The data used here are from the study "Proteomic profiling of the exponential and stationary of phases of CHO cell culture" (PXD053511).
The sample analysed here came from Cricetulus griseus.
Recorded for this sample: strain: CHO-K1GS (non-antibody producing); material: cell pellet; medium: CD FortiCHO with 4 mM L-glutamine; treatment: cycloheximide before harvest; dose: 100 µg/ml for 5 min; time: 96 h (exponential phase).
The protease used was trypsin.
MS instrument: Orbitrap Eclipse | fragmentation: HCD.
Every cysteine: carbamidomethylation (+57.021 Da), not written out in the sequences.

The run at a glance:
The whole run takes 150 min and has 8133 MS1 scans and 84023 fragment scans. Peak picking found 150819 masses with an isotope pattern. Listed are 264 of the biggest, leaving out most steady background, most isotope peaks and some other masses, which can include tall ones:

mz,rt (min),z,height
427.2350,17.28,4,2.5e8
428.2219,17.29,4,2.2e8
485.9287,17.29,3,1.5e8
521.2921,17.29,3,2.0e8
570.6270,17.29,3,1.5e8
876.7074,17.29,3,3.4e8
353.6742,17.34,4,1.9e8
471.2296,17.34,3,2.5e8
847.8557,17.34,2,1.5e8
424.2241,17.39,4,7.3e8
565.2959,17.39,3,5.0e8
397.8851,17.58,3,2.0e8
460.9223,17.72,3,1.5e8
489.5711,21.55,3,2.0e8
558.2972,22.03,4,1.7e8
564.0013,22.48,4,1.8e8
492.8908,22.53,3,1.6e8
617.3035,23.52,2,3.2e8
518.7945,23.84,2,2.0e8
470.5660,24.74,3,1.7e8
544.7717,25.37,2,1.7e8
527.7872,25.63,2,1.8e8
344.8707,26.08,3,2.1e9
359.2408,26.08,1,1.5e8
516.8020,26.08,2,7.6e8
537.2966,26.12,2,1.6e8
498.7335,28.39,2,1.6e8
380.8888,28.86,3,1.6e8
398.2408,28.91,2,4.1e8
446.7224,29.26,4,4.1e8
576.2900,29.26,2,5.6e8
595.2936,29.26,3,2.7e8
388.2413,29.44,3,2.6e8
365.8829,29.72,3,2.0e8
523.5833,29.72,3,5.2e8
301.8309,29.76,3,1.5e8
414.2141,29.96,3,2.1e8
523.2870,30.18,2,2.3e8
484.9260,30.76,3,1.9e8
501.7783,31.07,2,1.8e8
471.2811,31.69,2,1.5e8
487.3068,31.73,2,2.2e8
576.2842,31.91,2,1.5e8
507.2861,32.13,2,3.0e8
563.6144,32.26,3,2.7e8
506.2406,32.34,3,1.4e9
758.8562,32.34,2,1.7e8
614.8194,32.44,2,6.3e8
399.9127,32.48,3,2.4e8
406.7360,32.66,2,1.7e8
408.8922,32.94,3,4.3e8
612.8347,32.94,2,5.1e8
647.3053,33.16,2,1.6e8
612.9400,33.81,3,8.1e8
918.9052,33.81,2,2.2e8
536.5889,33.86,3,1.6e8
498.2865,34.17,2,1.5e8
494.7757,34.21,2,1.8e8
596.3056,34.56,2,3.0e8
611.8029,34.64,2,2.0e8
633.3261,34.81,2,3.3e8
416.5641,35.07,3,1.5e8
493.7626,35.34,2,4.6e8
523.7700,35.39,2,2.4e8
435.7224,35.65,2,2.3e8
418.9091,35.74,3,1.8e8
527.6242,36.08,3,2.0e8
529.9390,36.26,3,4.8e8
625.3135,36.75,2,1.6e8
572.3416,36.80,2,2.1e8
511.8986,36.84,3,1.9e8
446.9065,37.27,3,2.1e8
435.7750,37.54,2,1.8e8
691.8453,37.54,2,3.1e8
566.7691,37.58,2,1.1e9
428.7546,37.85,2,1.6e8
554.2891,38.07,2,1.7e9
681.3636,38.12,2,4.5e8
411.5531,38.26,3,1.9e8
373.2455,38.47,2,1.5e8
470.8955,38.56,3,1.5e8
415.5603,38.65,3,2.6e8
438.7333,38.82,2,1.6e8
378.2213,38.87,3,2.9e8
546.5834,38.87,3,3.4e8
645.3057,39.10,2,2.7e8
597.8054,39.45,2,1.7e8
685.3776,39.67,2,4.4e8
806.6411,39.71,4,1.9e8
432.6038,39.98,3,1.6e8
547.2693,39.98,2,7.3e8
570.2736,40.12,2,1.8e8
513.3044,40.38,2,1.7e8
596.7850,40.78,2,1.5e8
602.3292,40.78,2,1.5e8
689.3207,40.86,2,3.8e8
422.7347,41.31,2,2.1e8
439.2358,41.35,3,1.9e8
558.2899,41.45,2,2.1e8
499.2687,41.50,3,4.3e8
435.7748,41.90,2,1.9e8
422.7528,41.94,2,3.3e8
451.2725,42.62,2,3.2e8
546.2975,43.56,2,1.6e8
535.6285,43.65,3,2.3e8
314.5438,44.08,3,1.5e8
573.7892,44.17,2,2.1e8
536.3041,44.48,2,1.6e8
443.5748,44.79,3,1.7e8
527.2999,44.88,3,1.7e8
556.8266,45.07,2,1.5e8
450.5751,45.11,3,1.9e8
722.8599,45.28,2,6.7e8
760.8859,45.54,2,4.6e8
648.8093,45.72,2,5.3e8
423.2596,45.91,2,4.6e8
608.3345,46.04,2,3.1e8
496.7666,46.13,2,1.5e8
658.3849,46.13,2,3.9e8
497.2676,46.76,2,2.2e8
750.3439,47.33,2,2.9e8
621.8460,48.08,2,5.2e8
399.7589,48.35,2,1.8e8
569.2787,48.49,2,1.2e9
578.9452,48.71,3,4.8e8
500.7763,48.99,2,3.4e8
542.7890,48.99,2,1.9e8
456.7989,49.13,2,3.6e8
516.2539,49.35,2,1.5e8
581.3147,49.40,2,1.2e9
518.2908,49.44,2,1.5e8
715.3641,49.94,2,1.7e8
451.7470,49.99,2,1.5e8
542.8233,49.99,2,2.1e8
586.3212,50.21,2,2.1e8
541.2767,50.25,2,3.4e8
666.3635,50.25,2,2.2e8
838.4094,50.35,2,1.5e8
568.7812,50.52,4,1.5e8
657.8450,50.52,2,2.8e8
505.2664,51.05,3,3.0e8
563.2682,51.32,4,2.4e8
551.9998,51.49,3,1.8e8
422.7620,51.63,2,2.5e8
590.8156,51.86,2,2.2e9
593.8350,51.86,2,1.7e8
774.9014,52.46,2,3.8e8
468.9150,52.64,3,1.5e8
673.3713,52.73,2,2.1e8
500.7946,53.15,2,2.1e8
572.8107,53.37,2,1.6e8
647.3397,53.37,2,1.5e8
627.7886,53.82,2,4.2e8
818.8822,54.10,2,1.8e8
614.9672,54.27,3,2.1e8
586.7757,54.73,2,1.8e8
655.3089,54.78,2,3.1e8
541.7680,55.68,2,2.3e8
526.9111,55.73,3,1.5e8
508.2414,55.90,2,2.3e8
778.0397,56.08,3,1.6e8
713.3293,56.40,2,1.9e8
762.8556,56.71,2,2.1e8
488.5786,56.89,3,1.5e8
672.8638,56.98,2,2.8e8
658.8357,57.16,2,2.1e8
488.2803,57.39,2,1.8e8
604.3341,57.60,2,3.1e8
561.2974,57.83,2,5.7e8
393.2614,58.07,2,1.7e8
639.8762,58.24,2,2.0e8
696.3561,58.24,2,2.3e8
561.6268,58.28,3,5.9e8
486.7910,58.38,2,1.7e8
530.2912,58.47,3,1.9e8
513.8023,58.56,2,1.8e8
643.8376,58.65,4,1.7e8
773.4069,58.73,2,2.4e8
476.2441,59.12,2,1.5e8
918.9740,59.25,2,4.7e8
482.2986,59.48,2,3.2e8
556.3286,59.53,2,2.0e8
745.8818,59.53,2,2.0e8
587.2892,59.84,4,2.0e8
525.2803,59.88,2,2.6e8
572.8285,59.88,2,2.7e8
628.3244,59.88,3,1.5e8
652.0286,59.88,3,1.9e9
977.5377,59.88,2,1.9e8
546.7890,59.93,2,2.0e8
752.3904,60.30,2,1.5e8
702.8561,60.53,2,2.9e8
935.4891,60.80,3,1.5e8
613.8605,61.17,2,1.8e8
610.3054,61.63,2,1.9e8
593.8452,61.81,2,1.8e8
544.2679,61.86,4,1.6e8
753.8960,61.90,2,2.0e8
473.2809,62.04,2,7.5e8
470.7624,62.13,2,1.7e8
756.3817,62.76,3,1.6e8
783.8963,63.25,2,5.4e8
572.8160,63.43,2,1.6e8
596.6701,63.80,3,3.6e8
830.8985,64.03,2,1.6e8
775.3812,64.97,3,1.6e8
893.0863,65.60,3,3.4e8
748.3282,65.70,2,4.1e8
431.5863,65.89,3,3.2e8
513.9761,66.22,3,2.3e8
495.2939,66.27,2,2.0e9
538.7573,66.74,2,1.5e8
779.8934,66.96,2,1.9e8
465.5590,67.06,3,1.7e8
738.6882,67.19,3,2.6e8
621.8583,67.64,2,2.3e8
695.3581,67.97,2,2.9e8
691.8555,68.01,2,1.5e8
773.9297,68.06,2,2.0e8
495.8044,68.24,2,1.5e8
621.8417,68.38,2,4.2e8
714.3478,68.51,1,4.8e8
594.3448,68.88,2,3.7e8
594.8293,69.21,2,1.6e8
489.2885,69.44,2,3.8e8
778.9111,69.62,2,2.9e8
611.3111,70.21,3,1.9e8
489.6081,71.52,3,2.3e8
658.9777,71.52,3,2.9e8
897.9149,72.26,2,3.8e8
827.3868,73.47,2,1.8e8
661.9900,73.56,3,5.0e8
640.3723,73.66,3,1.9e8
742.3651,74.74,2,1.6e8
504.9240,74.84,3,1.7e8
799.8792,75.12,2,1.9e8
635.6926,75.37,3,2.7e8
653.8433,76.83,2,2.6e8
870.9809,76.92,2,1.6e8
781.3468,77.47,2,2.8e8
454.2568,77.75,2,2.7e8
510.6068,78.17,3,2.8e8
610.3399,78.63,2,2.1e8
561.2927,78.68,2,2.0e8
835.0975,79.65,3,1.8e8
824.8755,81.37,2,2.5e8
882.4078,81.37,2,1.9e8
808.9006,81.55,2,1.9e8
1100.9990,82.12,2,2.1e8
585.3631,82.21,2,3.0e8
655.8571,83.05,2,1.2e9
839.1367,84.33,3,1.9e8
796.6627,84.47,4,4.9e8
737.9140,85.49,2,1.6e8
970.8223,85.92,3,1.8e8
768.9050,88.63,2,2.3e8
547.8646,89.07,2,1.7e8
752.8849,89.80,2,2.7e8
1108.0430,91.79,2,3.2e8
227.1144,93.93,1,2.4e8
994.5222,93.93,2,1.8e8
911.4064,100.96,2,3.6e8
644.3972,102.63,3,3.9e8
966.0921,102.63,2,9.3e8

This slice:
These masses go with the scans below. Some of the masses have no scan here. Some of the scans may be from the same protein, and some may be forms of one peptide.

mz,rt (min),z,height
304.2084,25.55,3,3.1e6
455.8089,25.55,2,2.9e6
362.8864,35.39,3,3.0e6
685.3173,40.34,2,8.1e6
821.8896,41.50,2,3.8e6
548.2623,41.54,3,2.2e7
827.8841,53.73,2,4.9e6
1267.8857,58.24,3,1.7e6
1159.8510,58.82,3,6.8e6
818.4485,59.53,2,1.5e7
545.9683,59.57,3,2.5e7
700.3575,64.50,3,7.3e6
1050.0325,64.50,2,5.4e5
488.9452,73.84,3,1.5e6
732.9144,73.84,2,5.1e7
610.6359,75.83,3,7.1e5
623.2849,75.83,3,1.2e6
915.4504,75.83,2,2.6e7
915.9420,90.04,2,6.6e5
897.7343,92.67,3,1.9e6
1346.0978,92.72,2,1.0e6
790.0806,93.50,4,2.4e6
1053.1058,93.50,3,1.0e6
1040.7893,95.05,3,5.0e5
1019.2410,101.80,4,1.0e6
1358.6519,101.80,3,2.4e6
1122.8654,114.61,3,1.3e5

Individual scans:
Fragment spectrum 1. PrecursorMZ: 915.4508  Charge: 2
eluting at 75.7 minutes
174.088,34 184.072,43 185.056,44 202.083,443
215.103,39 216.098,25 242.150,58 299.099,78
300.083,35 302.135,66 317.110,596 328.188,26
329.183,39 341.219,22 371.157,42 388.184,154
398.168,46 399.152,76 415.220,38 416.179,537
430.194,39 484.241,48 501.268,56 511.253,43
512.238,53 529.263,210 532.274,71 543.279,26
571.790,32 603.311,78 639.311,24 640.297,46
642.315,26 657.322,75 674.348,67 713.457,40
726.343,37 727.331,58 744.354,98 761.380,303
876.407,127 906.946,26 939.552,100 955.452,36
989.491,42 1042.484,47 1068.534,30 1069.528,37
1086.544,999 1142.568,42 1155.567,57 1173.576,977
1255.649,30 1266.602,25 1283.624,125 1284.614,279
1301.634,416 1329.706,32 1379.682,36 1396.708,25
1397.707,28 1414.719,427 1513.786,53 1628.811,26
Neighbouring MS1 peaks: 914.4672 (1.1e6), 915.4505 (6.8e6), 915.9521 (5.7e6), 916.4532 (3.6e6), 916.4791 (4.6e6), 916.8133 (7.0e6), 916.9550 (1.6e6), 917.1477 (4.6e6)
Sequence: NSDVLQSPLDSAARDEL
Confidence: firm
Runners-up: -
Source protein: procollagen galactosyltransferase (A0A8C2MF20)
Fragment matches:
- 1086.544: y10
- 1173.576: y11
- 317.110: b3
- 416.179: b4
- 202.083: b2
- 1414.719: y13
- 1301.634: y12
- 761.380: y7
- 1284.614: y12-17
- 529.263: b5
- 388.184: a4
- 876.407: y8
- 1283.624: y12-18
- 744.354: b7
- 299.099: b3-18
- 603.311: y5
- 399.152: b4-17
- 657.322: b6
- 532.274: y4
- 674.348: y6
- 302.135: internal SDV
- 727.331: b7-17
- 242.150: internal LQ
- 1155.567: y11-18
- 501.268: a5
- 1513.786: y14
- 512.238: b5-17
- 484.241: internal PLDSA
- 640.297: b6-17
- 398.168: b4-18
- 185.056: b2-17
- 184.072: b2-18
- 511.253: b5-18
- 989.491: y9
- 215.103: internal DV
- 329.183: internal LQS
- 430.194: y8-17^2
- 415.220: internal SDVL
- 1069.528: b10
- 726.343: b7-18
- 300.083: b3-17
- 174.088: a2
- 1068.534: y10-18
- 1397.707: y13-18+i
- 1628.811: y15
- 328.188: internal DVL
- 642.315: y12-18^2
- 216.098: internal QS
- 1396.708: y13-18
- 639.311: b6-18
- 341.219: internal VLQ

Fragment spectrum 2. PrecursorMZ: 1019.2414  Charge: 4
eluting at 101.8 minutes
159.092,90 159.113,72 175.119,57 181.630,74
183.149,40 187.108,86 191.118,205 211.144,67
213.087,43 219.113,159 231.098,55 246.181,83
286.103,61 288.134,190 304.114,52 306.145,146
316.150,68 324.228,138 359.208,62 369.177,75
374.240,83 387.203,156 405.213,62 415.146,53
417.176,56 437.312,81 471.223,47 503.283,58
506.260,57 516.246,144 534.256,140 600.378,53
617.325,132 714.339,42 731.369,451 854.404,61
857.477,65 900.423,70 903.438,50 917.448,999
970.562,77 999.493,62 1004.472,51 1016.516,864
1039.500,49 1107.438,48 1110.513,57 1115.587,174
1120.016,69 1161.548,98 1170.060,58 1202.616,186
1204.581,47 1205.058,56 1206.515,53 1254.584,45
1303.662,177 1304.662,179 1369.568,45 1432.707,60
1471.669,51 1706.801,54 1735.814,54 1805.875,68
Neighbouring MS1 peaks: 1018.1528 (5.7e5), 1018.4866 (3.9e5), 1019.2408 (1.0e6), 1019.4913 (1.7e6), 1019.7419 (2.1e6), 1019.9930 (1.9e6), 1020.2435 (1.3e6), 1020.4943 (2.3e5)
Sequence: AFSVEPLLIYPTHYTGDDGYVSDTETSVVWNNEQVK
Confidence: firm
Runners-up: -
Source protein: procollagen galactosyltransferase (A0A8C2MF20)
Fragment matches:
- 917.448: y7
- 1016.516: y8
- 731.369: y6
- 191.118: a2
- 288.134: b3-18
- 1202.616: y10
- 1304.662: y11+i
- 1303.662: y11
- 1115.587: y9
- 219.113: b2
- 387.203: b4-18
- 306.145: b3
- 516.246: b5-18
- 534.256: b5
- 324.228: internal PLL
- 617.325: y5
- 159.092: imm. W
- 187.108: internal SV
- 374.240: y3
- 246.181: y2
- 437.312: internal PLLI
- 970.562: b9
- 159.113: internal SV-28
- 900.423: y7-17
- 316.150: internal SVE
- 211.144: internal PL
- 857.477: b8
- 405.213: b4
- 286.103: internal SDT-18
- 1432.707: y12
- 1170.060: b21^2
- 503.283: y4
- 506.260: a5
- 231.098: internal TE
- 1735.814: y15
- 600.378: internal PLLIY
- 304.114: internal SDT
- 1204.581: b22-18^2
- 471.223: internal NEQV
- 213.087: internal TE-18
- 714.339: y6-17
- 183.149: internal PL-28

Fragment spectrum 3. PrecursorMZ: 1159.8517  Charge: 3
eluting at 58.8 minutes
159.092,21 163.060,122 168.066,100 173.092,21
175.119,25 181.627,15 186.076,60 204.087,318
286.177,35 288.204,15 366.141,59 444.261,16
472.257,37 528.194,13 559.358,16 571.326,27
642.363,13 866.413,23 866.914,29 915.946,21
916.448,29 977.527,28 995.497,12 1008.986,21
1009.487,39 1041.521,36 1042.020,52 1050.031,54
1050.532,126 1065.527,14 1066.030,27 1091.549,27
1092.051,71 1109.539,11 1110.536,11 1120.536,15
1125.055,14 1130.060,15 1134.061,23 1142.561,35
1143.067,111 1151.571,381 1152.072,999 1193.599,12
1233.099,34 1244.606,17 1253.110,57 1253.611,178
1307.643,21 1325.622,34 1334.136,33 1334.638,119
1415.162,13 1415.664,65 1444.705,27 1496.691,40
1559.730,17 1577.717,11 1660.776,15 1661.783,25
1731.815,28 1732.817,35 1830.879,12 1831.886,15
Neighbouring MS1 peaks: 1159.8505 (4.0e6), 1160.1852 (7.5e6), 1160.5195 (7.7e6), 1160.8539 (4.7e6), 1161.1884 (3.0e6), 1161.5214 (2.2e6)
Sequence: TALWVATDHNTDN(HexNAc2Hex6)TSAILR
Confidence: good
Runners-up: -
Source protein: procollagen galactosyltransferase (A0A8C2MF20)
Fragment matches:
- 1152.072: Y1^2+i
- 1151.571: Y1^2
- 204.087: HexNAc
- 1050.532: Y0^2+i
- 168.066: HexNAc-2H2O
- 186.076: HexNAc-H2O
- 366.141: HexHexNAc
- 1253.110: Y2^2
- 1050.031: Y0^2
- 472.257: b4
- 286.177: b3
- 1325.622: b12
- 1334.136: Y3^2
- 571.326: b5
- 175.119: y1
- 159.092: imm. W
- 173.092: b2
- 444.261: a4
- 559.358: y5
- 288.204: y2
- 1415.162: Y4^2
- 528.194: Hex2HexNAc
- 642.363: b6
- 995.497: b9
- 1110.536: b10+i
- 1109.539: b10

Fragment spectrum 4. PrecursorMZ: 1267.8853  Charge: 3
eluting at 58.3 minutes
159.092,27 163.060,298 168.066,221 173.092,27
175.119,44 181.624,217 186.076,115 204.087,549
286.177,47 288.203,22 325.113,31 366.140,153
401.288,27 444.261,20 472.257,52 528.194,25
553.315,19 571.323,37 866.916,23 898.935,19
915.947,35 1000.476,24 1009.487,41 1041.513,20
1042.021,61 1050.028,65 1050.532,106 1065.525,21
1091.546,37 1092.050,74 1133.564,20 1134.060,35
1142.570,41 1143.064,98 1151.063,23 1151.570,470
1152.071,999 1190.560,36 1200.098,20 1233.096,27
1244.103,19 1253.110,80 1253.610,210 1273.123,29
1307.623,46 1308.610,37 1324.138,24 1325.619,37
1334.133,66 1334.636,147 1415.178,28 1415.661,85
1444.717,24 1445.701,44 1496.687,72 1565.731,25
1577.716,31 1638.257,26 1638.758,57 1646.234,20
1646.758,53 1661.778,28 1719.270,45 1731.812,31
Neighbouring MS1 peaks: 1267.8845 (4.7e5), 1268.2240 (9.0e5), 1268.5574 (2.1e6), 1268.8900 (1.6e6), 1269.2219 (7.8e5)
Sequence: TALWVATDHNTDN(HexNAc2Hex8)TSAILR
Confidence: good
Runners-up: -
Source protein: procollagen galactosyltransferase (A0A8C2MF20)
Fragment matches:
- 1152.071: Y1^2+i
- 204.087: HexNAc
- 1151.570: Y1^2
- 168.066: HexNAc-2H2O
- 1253.610: Y2^2+i
- 366.140: HexHexNAc
- 1334.636: Y3^2+i
- 186.076: HexNAc-H2O
- 1050.532: Y0^2+i
- 1253.110: Y2^2
- 1334.133: Y3^2
- 1050.028: Y0^2
- 472.257: b4
- 286.177: b3
- 175.119: y1
- 571.323: b5
- 1325.619: b12
- 159.092: imm. W
- 173.092: b2
- 401.288: y3
- 528.194: Hex2HexNAc
- 288.203: y2
- 444.261: a4
- 898.935: y16-17^2
- 553.315: b5-18

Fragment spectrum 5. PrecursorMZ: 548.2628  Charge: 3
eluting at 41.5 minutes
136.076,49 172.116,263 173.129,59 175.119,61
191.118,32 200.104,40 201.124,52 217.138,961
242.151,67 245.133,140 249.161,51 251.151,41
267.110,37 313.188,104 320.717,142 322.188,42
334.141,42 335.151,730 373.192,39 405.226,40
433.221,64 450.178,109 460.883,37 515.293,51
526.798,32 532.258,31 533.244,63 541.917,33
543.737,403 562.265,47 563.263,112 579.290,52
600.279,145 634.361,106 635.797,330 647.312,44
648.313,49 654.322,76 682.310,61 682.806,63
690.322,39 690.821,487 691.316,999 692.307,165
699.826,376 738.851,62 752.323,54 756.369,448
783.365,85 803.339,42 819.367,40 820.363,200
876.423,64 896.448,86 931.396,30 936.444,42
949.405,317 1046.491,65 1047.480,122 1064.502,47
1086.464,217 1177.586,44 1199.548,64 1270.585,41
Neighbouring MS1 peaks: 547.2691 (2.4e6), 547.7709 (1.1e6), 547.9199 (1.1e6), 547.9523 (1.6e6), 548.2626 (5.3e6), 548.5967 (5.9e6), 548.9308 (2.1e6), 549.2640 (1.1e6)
Sequence: MLQALHEQEIDCR
Confidence: firm
Runners-up: -
Source protein: procollagen galactosyltransferase (A0A8C2MF20)
Fragment matches:
- 691.316: y11-17^2
- 217.138: a2
- 335.151: y2
- 690.821: y11-18^2
- 756.369: y12^2
- 543.737: y8^2
- 699.826: y11^2
- 635.797: y10^2
- 949.405: y7
- 1086.464: y8
- 820.363: y6
- 692.307: y5
- 600.279: y9^2
- 245.133: b2
- 563.263: y4
- 450.178: y3
- 313.188: internal LQA
- 242.151: internal LQ
- 1199.548: y9
- 175.119: y1
- 322.188: internal ALH
- 803.339: y6-17
- 251.151: internal LH
- 1270.585: y10
- 200.104: internal QA
- 373.192: b3
- 267.110: internal HE
- 931.396: y7-18

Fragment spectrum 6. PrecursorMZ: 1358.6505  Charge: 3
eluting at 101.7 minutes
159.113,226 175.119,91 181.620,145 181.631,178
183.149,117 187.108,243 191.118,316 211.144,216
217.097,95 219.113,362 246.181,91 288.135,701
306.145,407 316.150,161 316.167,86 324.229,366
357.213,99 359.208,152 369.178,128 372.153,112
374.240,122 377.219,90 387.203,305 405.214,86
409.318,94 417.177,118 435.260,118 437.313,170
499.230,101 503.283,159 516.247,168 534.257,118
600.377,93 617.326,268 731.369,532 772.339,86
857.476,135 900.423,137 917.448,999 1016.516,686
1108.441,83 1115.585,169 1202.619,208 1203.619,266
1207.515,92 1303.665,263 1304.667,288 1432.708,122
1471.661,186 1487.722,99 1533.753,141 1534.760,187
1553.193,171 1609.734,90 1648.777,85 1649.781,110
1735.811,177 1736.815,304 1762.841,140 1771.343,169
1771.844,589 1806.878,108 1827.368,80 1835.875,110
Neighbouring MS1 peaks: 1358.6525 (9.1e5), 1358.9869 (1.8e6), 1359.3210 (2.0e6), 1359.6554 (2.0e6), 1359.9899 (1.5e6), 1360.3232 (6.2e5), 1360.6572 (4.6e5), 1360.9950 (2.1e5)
The same neutral mass as scan 2, in a different charge state and at about the same time. The peaks in common include scan 2's y6, y7, y8, y9, y10, y11, y12 and y15.
Sequence: AFSVEPLLIYPTHYTGDDGYVSDTETSVVWNNEQVK
Confidence: firm
Runners-up: -
Source protein: procollagen galactosyltransferase (A0A8C2MF20)
Fragment matches:
- 917.448: y7
- 288.135: b3-18
- 1016.516: y8
- 731.369: y6
- 306.145: b3
- 324.229: internal PLL
- 219.113: b2
- 191.118: a2
- 387.203: b4-18
- 1736.815: y15+i
- 1304.667: y11+i
- 617.326: y5
- 1203.619: y10+i
- 1303.665: y11
- 187.108: internal SV
- 159.113: internal SV-28
- 211.144: internal PL
- 1202.619: y10
- 1534.760: y13+i
- 1735.811: y15
- 437.313: internal PLLI
- 1115.585: y9
- 516.247: b5-18
- 316.150: internal SVE
- 503.283: y4
- 1533.753: y13
- 900.423: y7-17
- 857.476: b8
- 1432.708: y12
- 374.240: y3
- 534.257: b5
- 183.149: internal PL-28
- 372.153: internal NEQ
- 1649.781: y14+i
- 499.230: internal YPTH
- 357.213: y3-17
- 600.377: internal PLLIY
- 246.181: y2
- 377.219: a4
- 405.214: b4
- 1648.777: y14

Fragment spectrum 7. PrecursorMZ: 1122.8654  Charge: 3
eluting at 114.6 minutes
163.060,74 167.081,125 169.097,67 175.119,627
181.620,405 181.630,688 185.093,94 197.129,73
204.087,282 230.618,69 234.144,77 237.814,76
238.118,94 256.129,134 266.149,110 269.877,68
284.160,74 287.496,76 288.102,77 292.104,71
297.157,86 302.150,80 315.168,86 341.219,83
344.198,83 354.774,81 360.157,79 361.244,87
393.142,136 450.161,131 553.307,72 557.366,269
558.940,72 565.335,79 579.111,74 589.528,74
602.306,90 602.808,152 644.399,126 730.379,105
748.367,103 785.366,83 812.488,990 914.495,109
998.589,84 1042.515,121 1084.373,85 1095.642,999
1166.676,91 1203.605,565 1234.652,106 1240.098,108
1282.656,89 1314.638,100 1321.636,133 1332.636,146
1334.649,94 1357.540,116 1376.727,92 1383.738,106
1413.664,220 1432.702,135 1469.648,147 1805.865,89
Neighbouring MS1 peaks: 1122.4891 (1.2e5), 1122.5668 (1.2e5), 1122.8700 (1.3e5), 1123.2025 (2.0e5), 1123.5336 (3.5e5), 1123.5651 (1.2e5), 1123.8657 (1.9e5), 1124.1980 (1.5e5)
Sequence: NDYGISDFSEEVLYYTSGCAPSVPASPVLTK
Confidence: good
Runners-up: -
Source protein: Fibronectin type-III domain-containing protein 3A (Fndc3a, A0A8C2MMY6)
Fragment matches:
- 1095.642: y11
- 812.488: y8
- 557.366: y5
- 1469.648: b13
- 393.142: b3
- 256.129: internal APS
- 450.161: b4
- 644.399: y6
- 266.149: internal PSV-18
- 1383.738: y14
- 238.118: internal APS-18
- 1166.676: y12
- 361.244: y3
- 998.589: y10
- 565.335: internal PASPVL
- 284.160: internal PSV

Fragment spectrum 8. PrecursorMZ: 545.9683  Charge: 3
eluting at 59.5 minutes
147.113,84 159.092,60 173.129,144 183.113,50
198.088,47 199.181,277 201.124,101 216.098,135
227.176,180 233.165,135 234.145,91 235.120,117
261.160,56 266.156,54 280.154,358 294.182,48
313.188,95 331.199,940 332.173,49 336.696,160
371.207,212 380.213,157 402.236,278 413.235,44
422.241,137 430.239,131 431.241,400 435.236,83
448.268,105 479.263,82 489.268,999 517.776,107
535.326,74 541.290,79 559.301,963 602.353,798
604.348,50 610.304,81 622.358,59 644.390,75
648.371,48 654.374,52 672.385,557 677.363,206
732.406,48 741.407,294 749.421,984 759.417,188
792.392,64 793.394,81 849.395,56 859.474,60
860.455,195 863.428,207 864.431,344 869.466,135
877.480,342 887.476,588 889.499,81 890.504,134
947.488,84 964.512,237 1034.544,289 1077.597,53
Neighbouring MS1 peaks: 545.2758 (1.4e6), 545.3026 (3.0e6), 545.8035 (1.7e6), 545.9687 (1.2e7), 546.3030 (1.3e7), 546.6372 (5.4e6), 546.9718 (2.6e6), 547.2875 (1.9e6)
Sequence: HPPVQLSQFISAPSK
Confidence: firm
Runners-up: -
Source protein: procollagen galactosyltransferase (A0A8C2MF20)
Fragment matches:
- 489.268: y5
- 749.421: y7
- 559.301: b5
- 331.199: y3
- 602.353: y6
- 887.476: b8
- 672.385: b6
- 431.241: b4
- 280.154: b5^2
- 877.480: y8
- 741.407: b7-18
- 1034.544: b9
- 402.236: y4
- 964.512: y9
- 371.207: b7-18^2
- 860.455: y8-17
- 759.417: b7
- 336.696: b6^2
- 380.213: b7^2
- 173.129: internal LS-28
- 869.466: b8-18
- 216.098: internal SQ
- 233.165: internal FI-28
- 430.239: y8-18^2
- 235.120: b2
- 517.776: b9^2
- 201.124: internal LS
- 313.188: y3-18
- 234.145: y2
- 147.113: y1
- 947.488: y9-17
- 435.236: b8-18^2
- 541.290: b5-18
- 644.390: a6
- 535.326: internal PPVQL
- 859.474: y8-18
- 622.358: internal PPVQLS
- 261.160: internal FI
- 1077.597: y10
- 654.374: b6-18
- 183.113: internal LS-18
- 332.173: b3
- 294.182: internal PPV
- 198.088: internal SQ-18
- 413.235: b4-18
Probable co-eluting peptide: LLADPTGAFGK/2 at m/z 545.30, with b2 227.176, y4 422.241, y5 479.263, y7 677.363, y8 792.392, y9 863.428

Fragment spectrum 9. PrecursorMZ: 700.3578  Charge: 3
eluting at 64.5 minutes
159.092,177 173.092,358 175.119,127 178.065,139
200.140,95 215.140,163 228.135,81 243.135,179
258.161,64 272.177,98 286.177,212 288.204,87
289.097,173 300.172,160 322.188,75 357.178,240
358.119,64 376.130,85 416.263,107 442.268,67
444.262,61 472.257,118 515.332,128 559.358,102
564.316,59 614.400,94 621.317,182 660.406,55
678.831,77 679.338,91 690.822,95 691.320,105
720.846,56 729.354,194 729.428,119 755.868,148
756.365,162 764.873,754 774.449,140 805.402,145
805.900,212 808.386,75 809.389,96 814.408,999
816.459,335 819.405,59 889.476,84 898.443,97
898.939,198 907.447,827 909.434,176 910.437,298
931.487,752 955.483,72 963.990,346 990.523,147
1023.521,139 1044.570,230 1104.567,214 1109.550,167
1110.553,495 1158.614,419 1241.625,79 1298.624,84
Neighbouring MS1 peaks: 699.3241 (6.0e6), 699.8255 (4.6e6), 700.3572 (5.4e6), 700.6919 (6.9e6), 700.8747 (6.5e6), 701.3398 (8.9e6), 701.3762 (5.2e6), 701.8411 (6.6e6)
Sequence: TALWVATDHNTDNTSAILR
Confidence: firm
Runners-up: -
Source protein: procollagen galactosyltransferase (A0A8C2MF20)
Fragment matches:
- 814.408: y15^2
- 907.447: y16^2
- 764.873: y14^2
- 173.092: b2
- 963.990: y17^2
- 1104.567: y10
- 805.900: y15-17^2
- 286.177: b3
- 898.939: y16-17^2
- 729.354: y13^2
- 621.317: y11^2
- 159.092: imm. W
- 1109.550: b10
- 756.365: y14-17^2
- 300.172: internal LW
- 755.868: y14-18^2
- 990.523: y9
- 805.402: y15-18^2
- 774.449: y7
- 175.119: y1
- 472.257: b4
- 559.358: y5
- 272.177: internal LW-28
- 898.443: y16-18^2
- 288.204: y2
- 889.476: y8
- 1241.625: y11
- 678.831: y12^2
- 955.483: y17-17^2
- 444.262: a4
- 720.846: y13-17^2
- 660.406: y6
Probable co-eluting peptide: CQSLTEDLEFR/2 at m/z 699.32, with b2 289.097, y2 322.188, b3 376.130, y4 564.316, y5 679.338, y6 808.386, y7 909.434

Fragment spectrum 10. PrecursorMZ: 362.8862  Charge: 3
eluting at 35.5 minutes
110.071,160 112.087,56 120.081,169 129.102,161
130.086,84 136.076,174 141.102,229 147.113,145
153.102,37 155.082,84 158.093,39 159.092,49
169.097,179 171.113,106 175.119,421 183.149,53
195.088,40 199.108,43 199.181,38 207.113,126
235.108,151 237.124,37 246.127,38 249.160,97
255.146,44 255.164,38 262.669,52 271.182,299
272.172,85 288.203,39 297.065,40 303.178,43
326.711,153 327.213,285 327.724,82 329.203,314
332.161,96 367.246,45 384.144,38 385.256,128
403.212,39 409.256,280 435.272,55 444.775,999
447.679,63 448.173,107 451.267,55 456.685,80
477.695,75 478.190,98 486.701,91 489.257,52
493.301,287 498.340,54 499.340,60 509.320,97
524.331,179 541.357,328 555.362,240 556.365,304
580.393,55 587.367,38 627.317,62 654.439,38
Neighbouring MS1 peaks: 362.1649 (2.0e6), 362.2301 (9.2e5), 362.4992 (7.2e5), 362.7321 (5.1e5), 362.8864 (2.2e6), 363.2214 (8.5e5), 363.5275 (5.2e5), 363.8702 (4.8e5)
Sequence: TPAYIPIRR
Confidence: firm
Runners-up: -
Source protein: procollagen galactosyltransferase (A0A8C2MF20)
Fragment matches:
- 444.775: y7^2
- 175.119: y1
- 541.357: y4
- 329.203: y8^3
- 271.182: y4^2
- 493.301: y8^2
- 409.256: y6^2
- 141.102: internal PA-28
- 169.097: internal PA
- 524.331: y4-17
- 136.076: imm. Y
- 235.108: internal AY
- 207.113: internal AY-28
- 171.113: a2
- 332.161: internal PAY
- 327.724: y5^2
- 112.087: imm. R-17
- 262.669: y4-17^2
- 367.246: internal PIR
- 199.108: b2
- 158.093: y1-17
- 654.439: y5

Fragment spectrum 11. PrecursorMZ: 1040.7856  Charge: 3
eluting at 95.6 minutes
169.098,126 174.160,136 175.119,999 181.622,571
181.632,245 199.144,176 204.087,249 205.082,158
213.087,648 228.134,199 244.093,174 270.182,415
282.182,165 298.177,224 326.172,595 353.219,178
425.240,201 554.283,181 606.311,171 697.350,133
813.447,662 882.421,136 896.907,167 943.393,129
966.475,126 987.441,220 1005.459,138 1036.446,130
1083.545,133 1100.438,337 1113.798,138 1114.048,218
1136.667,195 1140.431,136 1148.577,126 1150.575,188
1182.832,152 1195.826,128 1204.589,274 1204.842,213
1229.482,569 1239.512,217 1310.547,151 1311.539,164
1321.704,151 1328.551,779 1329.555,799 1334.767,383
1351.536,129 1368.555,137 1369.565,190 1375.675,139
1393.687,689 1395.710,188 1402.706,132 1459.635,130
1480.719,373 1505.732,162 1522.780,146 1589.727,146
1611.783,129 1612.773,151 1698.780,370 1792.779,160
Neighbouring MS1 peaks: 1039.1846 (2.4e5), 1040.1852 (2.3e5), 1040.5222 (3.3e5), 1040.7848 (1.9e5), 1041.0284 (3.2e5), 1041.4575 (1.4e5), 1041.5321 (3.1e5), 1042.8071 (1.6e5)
Sequence: APLATGEDDDDEVPDLVENFDEASKNEAN(deam)
Confidence: fair
Runners-up: APLATGEDDDDEVPDLVEN(deam)FDEASKNEAN (speculative); APLATGEDDDDEVPDLVENFDEASKN(deam)EAN (speculative)
Source protein: Transcription factor BTF3 (A0A8C2LNH2)
Fragment matches, assuming the first:
- 1329.555: b13+i
- 1328.551: b13
- 1229.482: b12
- 1100.438: b11
- 1239.512: y11
- 1369.565: y12+i
- 353.219: b4
- 896.907: y16^2
- 282.182: b3
- 1792.779: y16
- 205.082: y2
- 1310.547: b13-18
- 1368.555: y12
- 1351.536: y12-17
- 169.098: b2

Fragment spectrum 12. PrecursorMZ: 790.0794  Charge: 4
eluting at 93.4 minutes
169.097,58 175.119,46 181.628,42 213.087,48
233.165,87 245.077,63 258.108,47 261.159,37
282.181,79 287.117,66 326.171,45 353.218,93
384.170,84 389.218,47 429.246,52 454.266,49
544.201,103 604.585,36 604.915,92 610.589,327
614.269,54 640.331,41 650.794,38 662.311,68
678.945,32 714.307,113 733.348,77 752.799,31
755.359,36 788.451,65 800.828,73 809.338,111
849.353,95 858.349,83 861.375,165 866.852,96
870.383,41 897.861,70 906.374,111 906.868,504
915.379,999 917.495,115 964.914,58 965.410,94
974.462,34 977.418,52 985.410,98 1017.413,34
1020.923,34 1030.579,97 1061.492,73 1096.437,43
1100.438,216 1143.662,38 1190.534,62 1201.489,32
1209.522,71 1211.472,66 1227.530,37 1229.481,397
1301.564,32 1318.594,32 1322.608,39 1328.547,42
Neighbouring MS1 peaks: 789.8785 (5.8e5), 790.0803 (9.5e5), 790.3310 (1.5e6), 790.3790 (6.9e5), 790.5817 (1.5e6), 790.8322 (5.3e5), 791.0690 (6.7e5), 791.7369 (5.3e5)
Sequence: APLATGEDDDDEVPDLVENFDEASKNEAN with a calcium ion in place of two protons (+37.947 Da); the site is not settled
Confidence: good
Runners-up: -
Source protein: Transcription factor BTF3 (A0A8C2LNH2)
Fragment matches:
- 915.379: y16^2
- 906.868: y16-17^2
- 1229.481: b12
- 1100.438: b11
- 906.374: y16-18^2
- 809.338: y14^2
- 985.410: b10
- 866.852: y15^2
- 965.410: y17^2+i
- 353.218: b4
- 282.181: b3
- 733.348: y7
- 800.828: y14-17^2
- 662.311: y6
- 1211.472: b12-18
- 245.077: internal ED
- 964.914: y17^2
- 169.097: b2
- 977.418: y9
- 454.266: b5
- 213.087: internal PD
- 326.171: internal EVP
- 1328.547: b13
- 640.331: b7
- 870.383: b9
- 755.359: b8
- 1020.923: y18-17^2
- 1201.489: a12
- 752.799: y13^2

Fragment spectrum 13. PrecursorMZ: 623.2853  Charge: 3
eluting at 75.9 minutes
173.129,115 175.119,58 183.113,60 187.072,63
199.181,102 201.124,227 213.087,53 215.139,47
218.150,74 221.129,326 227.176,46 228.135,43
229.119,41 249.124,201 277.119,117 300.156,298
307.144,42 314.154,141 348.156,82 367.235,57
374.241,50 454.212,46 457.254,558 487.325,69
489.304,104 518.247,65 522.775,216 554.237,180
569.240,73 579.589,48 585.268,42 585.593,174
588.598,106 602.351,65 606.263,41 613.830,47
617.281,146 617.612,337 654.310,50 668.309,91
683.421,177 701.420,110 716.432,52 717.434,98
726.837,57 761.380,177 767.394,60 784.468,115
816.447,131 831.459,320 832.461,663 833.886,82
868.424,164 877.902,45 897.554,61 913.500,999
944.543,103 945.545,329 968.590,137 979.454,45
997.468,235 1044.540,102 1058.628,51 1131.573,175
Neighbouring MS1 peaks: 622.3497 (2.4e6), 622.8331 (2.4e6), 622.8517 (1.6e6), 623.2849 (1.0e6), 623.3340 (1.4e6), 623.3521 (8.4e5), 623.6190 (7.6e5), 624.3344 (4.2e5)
Sequence: NSDVLQSPLDSAARDEL, carrying a calcium ion in place of two protons (+37.947 Da) at an undetermined site
Confidence: speculative
Runners-up: -
Source protein: procollagen galactosyltransferase (A0A8C2MF20), if the peptide is right
Fragment matches:
- 617.612: parent-17^3
- 554.237: y10-17^2
- 761.380: y7
- 617.281: parent-18^3
- 833.886: y15^2
- 726.837: y13^2
- 585.268: y16^3
- 606.263: y11^2

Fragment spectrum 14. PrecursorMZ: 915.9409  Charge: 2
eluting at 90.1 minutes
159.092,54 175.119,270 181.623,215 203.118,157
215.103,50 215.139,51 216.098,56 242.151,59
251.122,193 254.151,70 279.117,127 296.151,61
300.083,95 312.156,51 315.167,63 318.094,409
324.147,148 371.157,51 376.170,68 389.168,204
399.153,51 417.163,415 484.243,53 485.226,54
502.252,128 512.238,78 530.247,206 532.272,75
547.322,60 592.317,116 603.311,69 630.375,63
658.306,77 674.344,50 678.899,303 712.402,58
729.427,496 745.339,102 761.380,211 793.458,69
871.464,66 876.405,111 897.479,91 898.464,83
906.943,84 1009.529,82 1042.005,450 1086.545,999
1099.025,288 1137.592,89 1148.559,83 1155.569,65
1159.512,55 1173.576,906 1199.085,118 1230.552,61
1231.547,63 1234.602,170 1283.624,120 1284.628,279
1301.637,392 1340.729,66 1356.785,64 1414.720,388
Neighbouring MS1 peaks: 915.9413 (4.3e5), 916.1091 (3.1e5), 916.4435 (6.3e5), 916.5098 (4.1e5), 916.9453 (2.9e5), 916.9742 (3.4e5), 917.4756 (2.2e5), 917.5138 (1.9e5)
Relative to scan 1, the neutral mass is about 0.98 Da heavier. The peaks in common include scan 1's y5, y6, y7, y8, y10, y11, y12 and y13. Moved by the same mass: that scan's b3 to 318.094, b4 to 417.163, b5 to 530.247, b6 to 658.306, b7 to 745.339.
Sequence: N(deam)SDVLQSPLDSAARDEL
Confidence: good
Runners-up: -
Source protein: procollagen galactosyltransferase (A0A8C2MF20)
Fragment matches:
- 1086.545: y10
- 1173.576: y11
- 417.163: b4
- 318.094: b3
- 1301.637: y12
- 1414.720: y13
- 761.380: y7
- 530.247: b5
- 389.168: a4
- 502.252: a5
- 1283.624: y12-18
- 876.405: y8
- 745.339: b7
- 300.083: b3-18
- 906.943: parent-18^2
- 512.238: b5-18
- 658.306: b6
- 532.272: y4
- 603.311: y5
- 376.170: y3
- 1155.569: y11-18
- 242.151: internal LQ
- 216.098: internal QS
- 484.243: internal PLDSA
- 399.153: b4-18
- 215.103: internal DV
- 674.344: y6

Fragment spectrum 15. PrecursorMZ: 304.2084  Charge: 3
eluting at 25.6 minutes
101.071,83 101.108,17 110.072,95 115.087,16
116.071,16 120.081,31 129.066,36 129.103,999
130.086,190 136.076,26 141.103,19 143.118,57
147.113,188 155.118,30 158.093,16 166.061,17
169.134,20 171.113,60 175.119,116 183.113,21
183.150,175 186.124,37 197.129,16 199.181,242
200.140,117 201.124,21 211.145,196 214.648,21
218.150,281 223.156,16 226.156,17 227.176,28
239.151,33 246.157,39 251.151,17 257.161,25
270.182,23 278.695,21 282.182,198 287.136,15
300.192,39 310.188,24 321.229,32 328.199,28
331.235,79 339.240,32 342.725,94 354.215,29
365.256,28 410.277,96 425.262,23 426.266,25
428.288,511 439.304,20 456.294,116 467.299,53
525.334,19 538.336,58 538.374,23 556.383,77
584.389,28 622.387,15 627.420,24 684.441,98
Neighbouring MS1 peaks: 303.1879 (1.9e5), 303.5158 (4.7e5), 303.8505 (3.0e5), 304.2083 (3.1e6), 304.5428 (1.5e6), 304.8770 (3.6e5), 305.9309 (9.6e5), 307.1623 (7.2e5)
Sequence: LLGAKPLAK
Confidence: firm
Runners-up: -
Source protein: procollagen galactosyltransferase (A0A8C2MF20)
Fragment matches:
- 129.103: y1-18
- 428.288: y4
- 218.150: y2
- 199.181: a2
- 282.182: b6-17^2
- 211.145: internal PL
- 130.086: y1-17
- 147.113: y1
- 183.150: internal PL-28
- 200.140: y2-18
- 684.441: y7
- 410.277: y4-18
- 342.725: y7^2
- 101.071: internal GA-28
- 331.235: y3
- 556.383: y5
- 171.113: internal LG
- 143.118: internal LG-28
- 129.066: internal GA
- 339.240: internal KPL
- 354.215: internal GAKP
- 227.176: b2
- 257.161: internal GAK
- 627.420: y6
- 270.182: y5-17^2
- 201.124: y2-17
- 278.695: y5^2
- 214.648: y4^2
- 101.108: imm. K
- 226.156: internal KP

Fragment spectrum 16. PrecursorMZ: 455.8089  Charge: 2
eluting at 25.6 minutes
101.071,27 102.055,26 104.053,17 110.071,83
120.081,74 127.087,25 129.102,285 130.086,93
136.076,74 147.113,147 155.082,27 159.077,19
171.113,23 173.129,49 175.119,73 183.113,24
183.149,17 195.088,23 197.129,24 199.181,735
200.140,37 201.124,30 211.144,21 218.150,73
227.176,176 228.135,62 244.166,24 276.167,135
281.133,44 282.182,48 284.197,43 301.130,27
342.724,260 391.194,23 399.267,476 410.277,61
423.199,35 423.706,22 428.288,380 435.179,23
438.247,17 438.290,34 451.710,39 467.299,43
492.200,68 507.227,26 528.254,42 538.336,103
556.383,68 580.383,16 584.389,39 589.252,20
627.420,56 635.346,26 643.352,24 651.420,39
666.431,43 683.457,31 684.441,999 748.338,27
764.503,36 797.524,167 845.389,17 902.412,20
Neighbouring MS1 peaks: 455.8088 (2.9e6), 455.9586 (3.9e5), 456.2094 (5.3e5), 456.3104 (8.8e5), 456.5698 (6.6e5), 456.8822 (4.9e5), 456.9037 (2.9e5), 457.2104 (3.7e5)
The same neutral mass as scan 15, in a different charge state and at about the same time. The peaks in common include scan 15's b2, y1, y2, y4, y5, y6, y7 and y7^2.
Sequence: LLGAKPLAK
Confidence: firm
Runners-up: -
Source protein: procollagen galactosyltransferase (A0A8C2MF20)
Fragment matches:
- 684.441: y7
- 199.181: a2
- 399.267: y8^2
- 428.288: y4
- 129.102: y1-18
- 342.724: y7^2
- 227.176: b2
- 797.524: y8
- 147.113: y1
- 130.086: y1-17
- 218.150: y2
- 556.383: y5
- 410.277: y4-18
- 627.420: y6
- 282.182: b6-17^2
- 284.197: b3
- 200.140: y2-18
- 764.503: b8
- 201.124: y2-17
- 171.113: internal LG
- 211.144: internal PL
- 183.149: internal PL-28
- 580.383: b6

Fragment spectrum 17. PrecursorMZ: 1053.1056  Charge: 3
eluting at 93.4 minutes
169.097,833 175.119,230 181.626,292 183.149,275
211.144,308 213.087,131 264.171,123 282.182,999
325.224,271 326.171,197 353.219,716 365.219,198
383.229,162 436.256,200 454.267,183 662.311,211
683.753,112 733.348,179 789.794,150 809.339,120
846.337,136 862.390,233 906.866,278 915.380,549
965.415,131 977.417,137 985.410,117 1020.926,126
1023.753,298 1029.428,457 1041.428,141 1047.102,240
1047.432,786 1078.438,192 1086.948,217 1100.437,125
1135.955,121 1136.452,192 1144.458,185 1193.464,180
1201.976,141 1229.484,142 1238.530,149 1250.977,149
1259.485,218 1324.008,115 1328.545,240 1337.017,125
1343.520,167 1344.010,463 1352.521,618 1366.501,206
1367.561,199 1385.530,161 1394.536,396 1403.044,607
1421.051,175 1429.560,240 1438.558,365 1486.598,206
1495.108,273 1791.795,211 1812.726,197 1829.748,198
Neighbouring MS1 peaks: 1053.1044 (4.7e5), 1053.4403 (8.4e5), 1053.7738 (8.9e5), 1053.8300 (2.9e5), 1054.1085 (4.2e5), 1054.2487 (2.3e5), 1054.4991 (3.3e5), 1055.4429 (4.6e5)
Sequence: no reliable match

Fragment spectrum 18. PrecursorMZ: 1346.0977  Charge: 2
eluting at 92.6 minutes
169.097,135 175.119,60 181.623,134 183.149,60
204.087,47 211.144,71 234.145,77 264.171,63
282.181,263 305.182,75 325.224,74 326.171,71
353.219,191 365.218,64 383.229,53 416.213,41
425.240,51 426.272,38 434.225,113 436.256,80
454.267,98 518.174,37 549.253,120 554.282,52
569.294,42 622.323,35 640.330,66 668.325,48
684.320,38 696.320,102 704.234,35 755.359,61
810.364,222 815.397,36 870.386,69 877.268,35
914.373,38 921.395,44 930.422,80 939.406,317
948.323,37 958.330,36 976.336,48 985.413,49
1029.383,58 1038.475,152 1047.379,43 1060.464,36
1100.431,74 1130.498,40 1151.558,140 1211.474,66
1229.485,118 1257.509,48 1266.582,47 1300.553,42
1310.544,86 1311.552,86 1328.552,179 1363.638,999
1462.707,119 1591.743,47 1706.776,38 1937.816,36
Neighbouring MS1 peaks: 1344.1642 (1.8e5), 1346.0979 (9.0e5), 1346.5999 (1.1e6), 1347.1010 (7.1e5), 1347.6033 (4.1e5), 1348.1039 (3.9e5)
Against scan 12, the neutral mass is about 466.11 Da lighter. Shared peaks include that scan's b5, b7, b8, b9, b10, b11, b12 and b13.
Sequence: APLATGEDDDDEVPDLVENFDEASK
Confidence: firm
Runners-up: -
Source protein: Transcription factor BTF3 (A0A8C2LNH2)
Fragment matches:
- 1363.638: y12
- 939.406: y8
- 282.181: b3
- 810.364: y7
- 353.219: b4
- 1328.552: b13
- 1038.475: y9
- 1151.558: y10
- 169.097: b2
- 549.253: y5
- 1462.707: y13
- 1229.485: b12
- 434.225: y4
- 696.320: y6
- 454.267: b5
- 1311.552: b13-18+i
- 1310.544: b13-18
- 436.256: b5-18
- 234.145: y2
- 305.182: y3
- 325.224: a4
- 1100.431: b11
- 326.171: internal EVP
- 211.144: internal PL
- 870.386: b9
- 640.330: b7
- 1211.474: b12-18
- 264.171: b3-18
- 755.359: b8
- 183.149: internal PL-28
- 383.229: internal PLAT
- 554.282: internal PDLVE
- 425.240: internal VPDL
- 985.413: b10
- 668.325: internal PDLVEN
- 1591.743: y14
- 1266.582: y11
- 921.395: y8-18
- 1300.553: a13
- 569.294: internal PLATGE
- 416.213: y4-18
- 426.272: a5
- 1706.776: y15
- 622.323: b7-18

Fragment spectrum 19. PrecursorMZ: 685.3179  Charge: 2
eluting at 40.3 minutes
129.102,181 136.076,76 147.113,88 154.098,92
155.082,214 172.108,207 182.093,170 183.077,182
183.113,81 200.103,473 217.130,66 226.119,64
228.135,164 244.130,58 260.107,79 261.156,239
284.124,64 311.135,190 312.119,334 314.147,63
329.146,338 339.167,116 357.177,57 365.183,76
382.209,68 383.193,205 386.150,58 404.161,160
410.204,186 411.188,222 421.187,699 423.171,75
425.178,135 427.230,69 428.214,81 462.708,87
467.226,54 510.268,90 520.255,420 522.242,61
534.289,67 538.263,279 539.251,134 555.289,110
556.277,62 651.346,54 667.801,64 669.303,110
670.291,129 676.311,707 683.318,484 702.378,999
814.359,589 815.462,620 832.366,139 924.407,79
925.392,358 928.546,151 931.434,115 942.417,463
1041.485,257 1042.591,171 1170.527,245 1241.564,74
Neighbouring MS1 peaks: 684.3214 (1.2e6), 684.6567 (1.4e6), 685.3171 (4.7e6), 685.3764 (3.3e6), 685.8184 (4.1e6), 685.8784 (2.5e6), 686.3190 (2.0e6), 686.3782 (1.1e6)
Sequence: QAEVQMYVCNK
Confidence: firm
Runners-up: -
Source protein: procollagen galactosyltransferase (A0A8C2MF20)
Fragment matches:
- 676.311: parent-18^2
- 421.187: y3
- 814.359: y6
- 683.318: y5
- 200.103: b2
- 942.417: y7
- 520.255: y4
- 925.392: y7-17
- 329.146: b3
- 312.119: b3-17
- 538.263: b5-18
- 1041.485: y8
- 1170.527: y9
- 261.156: y2
- 411.188: b4-17
- 172.108: a2
- 311.135: b3-18
- 410.204: b4-18
- 183.077: b2-17
- 129.102: y1-18
- 182.093: b2-18
- 228.135: internal VQ
- 404.161: y3-17
- 832.366: b7-18
- 539.251: b5-17
- 670.291: b6-17
- 339.167: internal EVQ-18
- 931.434: b8-18
- 669.303: b6-18
- 147.113: y1
- 428.214: b4
- 260.107: internal QM
- 136.076: imm. Y
- 423.171: internal QMY
- 1241.564: y10
- 556.277: b5
- 522.242: internal VQMY
- 244.130: y2-17
- 357.177: internal EVQ

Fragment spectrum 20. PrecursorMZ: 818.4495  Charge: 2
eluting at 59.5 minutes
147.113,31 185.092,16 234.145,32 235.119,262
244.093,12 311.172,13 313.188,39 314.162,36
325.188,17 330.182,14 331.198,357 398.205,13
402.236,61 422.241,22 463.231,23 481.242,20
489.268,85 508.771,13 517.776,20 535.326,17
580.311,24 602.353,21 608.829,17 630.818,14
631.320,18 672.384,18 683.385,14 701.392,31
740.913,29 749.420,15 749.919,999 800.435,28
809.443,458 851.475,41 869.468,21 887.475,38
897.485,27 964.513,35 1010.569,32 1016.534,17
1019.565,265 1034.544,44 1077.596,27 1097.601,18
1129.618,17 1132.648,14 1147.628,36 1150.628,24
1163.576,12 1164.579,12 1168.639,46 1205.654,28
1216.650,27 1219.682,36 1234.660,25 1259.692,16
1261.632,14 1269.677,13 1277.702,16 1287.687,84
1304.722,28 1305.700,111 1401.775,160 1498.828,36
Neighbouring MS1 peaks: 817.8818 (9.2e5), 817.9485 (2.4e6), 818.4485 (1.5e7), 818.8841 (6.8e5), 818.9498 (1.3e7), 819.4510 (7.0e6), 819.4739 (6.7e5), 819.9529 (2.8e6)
The same neutral mass as scan 8, at another charge and at about the same time. Shared peaks include that scan's y2, y3, y4, y5, y6, y7, y9 and y10.
Sequence: HPPVQLSQFISAPSK
Confidence: firm
Runners-up: -
Source protein: procollagen galactosyltransferase (A0A8C2MF20)
Fragment matches:
- 749.919: y14^2
- 809.443: parent-18^2
- 331.198: y3
- 235.119: b2
- 1401.775: y13
- 1305.700: b12
- 489.268: y5
- 1287.687: b12-18
- 402.236: y4
- 1034.544: b9
- 313.188: y3-18
- 887.475: b8
- 1147.628: b10
- 314.162: b3-18
- 1498.828: y14
- 964.513: y9
- 234.145: y2
- 147.113: y1
- 701.392: y13^2
- 740.913: y14-18^2
- 1304.722: y12
- 1205.654: y11
- 1077.596: y10
- 1216.650: b11-18
- 1234.660: b11
- 422.241: internal PPVQ
- 602.353: y6
- 869.468: b8-18
- 517.776: b9^2
- 672.384: b6
- 325.188: internal PVQ
- 1129.618: b10-18
- 608.829: b11-18^2
- 1016.534: b9-18
- 535.326: internal PPVQL
- 1277.702: a12
- 185.092: internal PS
- 749.420: y7
- 508.771: b9-18^2

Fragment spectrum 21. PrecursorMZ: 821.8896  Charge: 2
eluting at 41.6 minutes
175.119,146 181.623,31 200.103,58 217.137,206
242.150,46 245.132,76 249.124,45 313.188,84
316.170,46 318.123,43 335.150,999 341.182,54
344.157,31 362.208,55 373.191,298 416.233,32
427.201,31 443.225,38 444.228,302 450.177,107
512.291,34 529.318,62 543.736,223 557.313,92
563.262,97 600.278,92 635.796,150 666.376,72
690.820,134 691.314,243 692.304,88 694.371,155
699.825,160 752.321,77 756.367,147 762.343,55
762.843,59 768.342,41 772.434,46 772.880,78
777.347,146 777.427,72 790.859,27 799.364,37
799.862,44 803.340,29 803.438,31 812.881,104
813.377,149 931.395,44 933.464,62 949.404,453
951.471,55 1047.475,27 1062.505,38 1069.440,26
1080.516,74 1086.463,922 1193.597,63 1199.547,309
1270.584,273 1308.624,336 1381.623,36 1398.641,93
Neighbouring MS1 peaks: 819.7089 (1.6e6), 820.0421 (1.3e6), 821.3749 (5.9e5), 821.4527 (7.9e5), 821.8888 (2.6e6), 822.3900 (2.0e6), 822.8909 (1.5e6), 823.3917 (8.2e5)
Same neutral mass as scan 5, at another charge and at about the same time. The peaks in common include scan 5's y8, y8^2, y9, y9^2, y10, y10^2, y11^2 and y12^2.
Sequence: MLQALHEQEIDCR
Confidence: firm
Runners-up: -
Source protein: procollagen galactosyltransferase (A0A8C2MF20)
Fragment matches:
- 335.150: y2
- 1086.463: y8
- 949.404: y7
- 1308.624: b11
- 1199.547: y9
- 444.228: b4
- 373.191: b3
- 1270.584: y10
- 691.314: y11-17^2
- 543.736: y8^2
- 217.137: a2
- 699.825: y11^2
- 694.371: b6
- 635.796: y10^2
- 813.377: parent-17^2
- 756.367: y12^2
- 175.119: y1
- 690.820: y11-18^2
- 450.177: y3
- 812.881: parent-18^2
- 563.262: y4
- 1398.641: y11
- 557.313: b5
- 600.278: y9^2
- 692.304: y5
- 313.188: internal LQA
- 245.132: b2
- 1080.516: b9
- 666.376: a6
- 1193.597: b10
- 529.318: a5
- 933.464: b8-18
- 200.103: internal QA
- 951.471: b8
- 242.150: internal LQ
- 931.395: y7-18
- 318.123: y2-17
- 1062.505: b9-18
- 1381.623: y11-17
- 416.233: a4
- 427.201: b4-17
- 803.340: y6-17
- 1069.440: y8-17

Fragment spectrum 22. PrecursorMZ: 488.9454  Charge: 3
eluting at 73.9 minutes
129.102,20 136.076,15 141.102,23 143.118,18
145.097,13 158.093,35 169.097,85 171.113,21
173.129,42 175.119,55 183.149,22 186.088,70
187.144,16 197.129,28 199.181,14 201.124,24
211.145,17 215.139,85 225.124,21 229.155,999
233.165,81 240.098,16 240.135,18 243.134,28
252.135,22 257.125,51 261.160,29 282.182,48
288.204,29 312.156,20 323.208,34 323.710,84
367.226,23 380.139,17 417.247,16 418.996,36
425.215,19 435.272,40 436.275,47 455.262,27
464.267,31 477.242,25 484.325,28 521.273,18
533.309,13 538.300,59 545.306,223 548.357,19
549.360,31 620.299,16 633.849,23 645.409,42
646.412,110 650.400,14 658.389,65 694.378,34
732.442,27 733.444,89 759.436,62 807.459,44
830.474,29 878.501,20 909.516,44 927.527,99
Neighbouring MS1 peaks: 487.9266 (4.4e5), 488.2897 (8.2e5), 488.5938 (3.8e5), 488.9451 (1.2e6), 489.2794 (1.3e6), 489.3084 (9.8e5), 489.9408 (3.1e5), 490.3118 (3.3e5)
Sequence: NAAPALPATLGALER
Confidence: firm
Runners-up: -
Source protein: procollagen galactosyltransferase (A0A8C2MF20)
Fragment matches:
- 545.306: y5
- 927.527: y9
- 186.088: b2
- 658.389: y6
- 759.436: y7
- 538.300: b6
- 175.119: y1
- 257.125: b3
- 282.182: internal PAL
- 909.516: y9-18
- 158.093: a2
- 464.267: y9^2
- 830.474: y8
- 455.262: y9-18^2
- 425.215: b5
- 240.135: internal AAP
- 521.273: b6-17
- 240.098: b3-17
- 417.247: y3
Probable co-eluting peptide: ELSPLFLR/2 at m/z 487.79, with b2 243.134, y2 288.204, y3 435.272, y4 548.357, y5 645.409, y6 732.442

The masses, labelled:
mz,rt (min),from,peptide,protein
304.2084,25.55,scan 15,LLGAKPLAK,procollagen galactosyltransferase (A0A8C2MF20)
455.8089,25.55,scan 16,LLGAKPLAK,procollagen galactosyltransferase (A0A8C2MF20)
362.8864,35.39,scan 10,TPAYIPIRR,procollagen galactosyltransferase (A0A8C2MF20)
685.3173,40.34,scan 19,QAEVQMYVCNK,procollagen galactosyltransferase (A0A8C2MF20)
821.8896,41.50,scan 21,MLQALHEQEIDCR,procollagen galactosyltransferase (A0A8C2MF20)
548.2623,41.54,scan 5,MLQALHEQEIDCR,procollagen galactosyltransferase (A0A8C2MF20)
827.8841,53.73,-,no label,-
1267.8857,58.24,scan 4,TALWVATDHNTDN(HexNAc2Hex8)TSAILR,procollagen galactosyltransferase (A0A8C2MF20)
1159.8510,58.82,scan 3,TALWVATDHNTDN(HexNAc2Hex6)TSAILR,procollagen galactosyltransferase (A0A8C2MF20)
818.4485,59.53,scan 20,HPPVQLSQFISAPSK,procollagen galactosyltransferase (A0A8C2MF20)
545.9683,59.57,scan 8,HPPVQLSQFISAPSK,procollagen galactosyltransferase (A0A8C2MF20)
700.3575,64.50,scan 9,TALWVATDHNTDNTSAILR,procollagen galactosyltransferase (A0A8C2MF20)
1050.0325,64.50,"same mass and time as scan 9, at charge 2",TALWVATDHNTDNTSAILR,procollagen galactosyltransferase (A0A8C2MF20)
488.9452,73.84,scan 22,NAAPALPATLGALER,procollagen galactosyltransferase (A0A8C2MF20)
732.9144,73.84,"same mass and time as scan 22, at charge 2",NAAPALPATLGALER,procollagen galactosyltransferase (A0A8C2MF20)
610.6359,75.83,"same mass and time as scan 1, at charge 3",NSDVLQSPLDSAARDEL,procollagen galactosyltransferase (A0A8C2MF20)
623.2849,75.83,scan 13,"NSDVLQSPLDSAARDEL and a calcium ion in place of two protons (+37.947 Da), position not fixed by the fragments (only a guess)","procollagen galactosyltransferase (A0A8C2MF20), if the peptide is right"
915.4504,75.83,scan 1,NSDVLQSPLDSAARDEL,procollagen galactosyltransferase (A0A8C2MF20)
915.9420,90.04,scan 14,N(deam)SDVLQSPLDSAARDEL,procollagen galactosyltransferase (A0A8C2MF20)
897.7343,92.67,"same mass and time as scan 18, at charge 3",APLATGEDDDDEVPDLVENFDEASK,Transcription factor BTF3 (A0A8C2LNH2)
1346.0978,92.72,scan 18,APLATGEDDDDEVPDLVENFDEASK,Transcription factor BTF3 (A0A8C2LNH2)
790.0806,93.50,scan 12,APLATGEDDDDEVPDLVENFDEASKNEAN with a calcium ion in place of two protons (+37.947 Da) (unlocalised),Transcription factor BTF3 (A0A8C2LNH2)
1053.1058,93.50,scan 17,no label,-
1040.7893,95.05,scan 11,APLATGEDDDDEVPDLVENFDEASKNEAN(deam) (site uncertain),Transcription factor BTF3 (A0A8C2LNH2)
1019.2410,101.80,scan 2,AFSVEPLLIYPTHYTGDDGYVSDTETSVVWNNEQVK,procollagen galactosyltransferase (A0A8C2MF20)
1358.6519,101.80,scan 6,AFSVEPLLIYPTHYTGDDGYVSDTETSVVWNNEQVK,procollagen galactosyltransferase (A0A8C2MF20)
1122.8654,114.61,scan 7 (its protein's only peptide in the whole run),NDYGISDFSEEVLYYTSGCAPSVPASPVLTK,Fndc3a (rests on one peptide)

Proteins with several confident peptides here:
- Scans 1, 2, 3, 4, 5, 6, 8, 9, 10, 14, 15, 16, 19, 20, 21 and 22: 9 peptides of procollagen galactosyltransferase (A0A8C2MF20). These scans cover residues 56-70, 78-96, 208-216, 269-279, 313-327, 352-364, 503-511, 542-577 and 600-616 of its 616 residues. Scan 13 may belong here too.
- Scans 11, 12 and 18: 2 peptides of Transcription factor BTF3 (A0A8C2LNH2). These scans cover residues 178-206 of its 206 residues.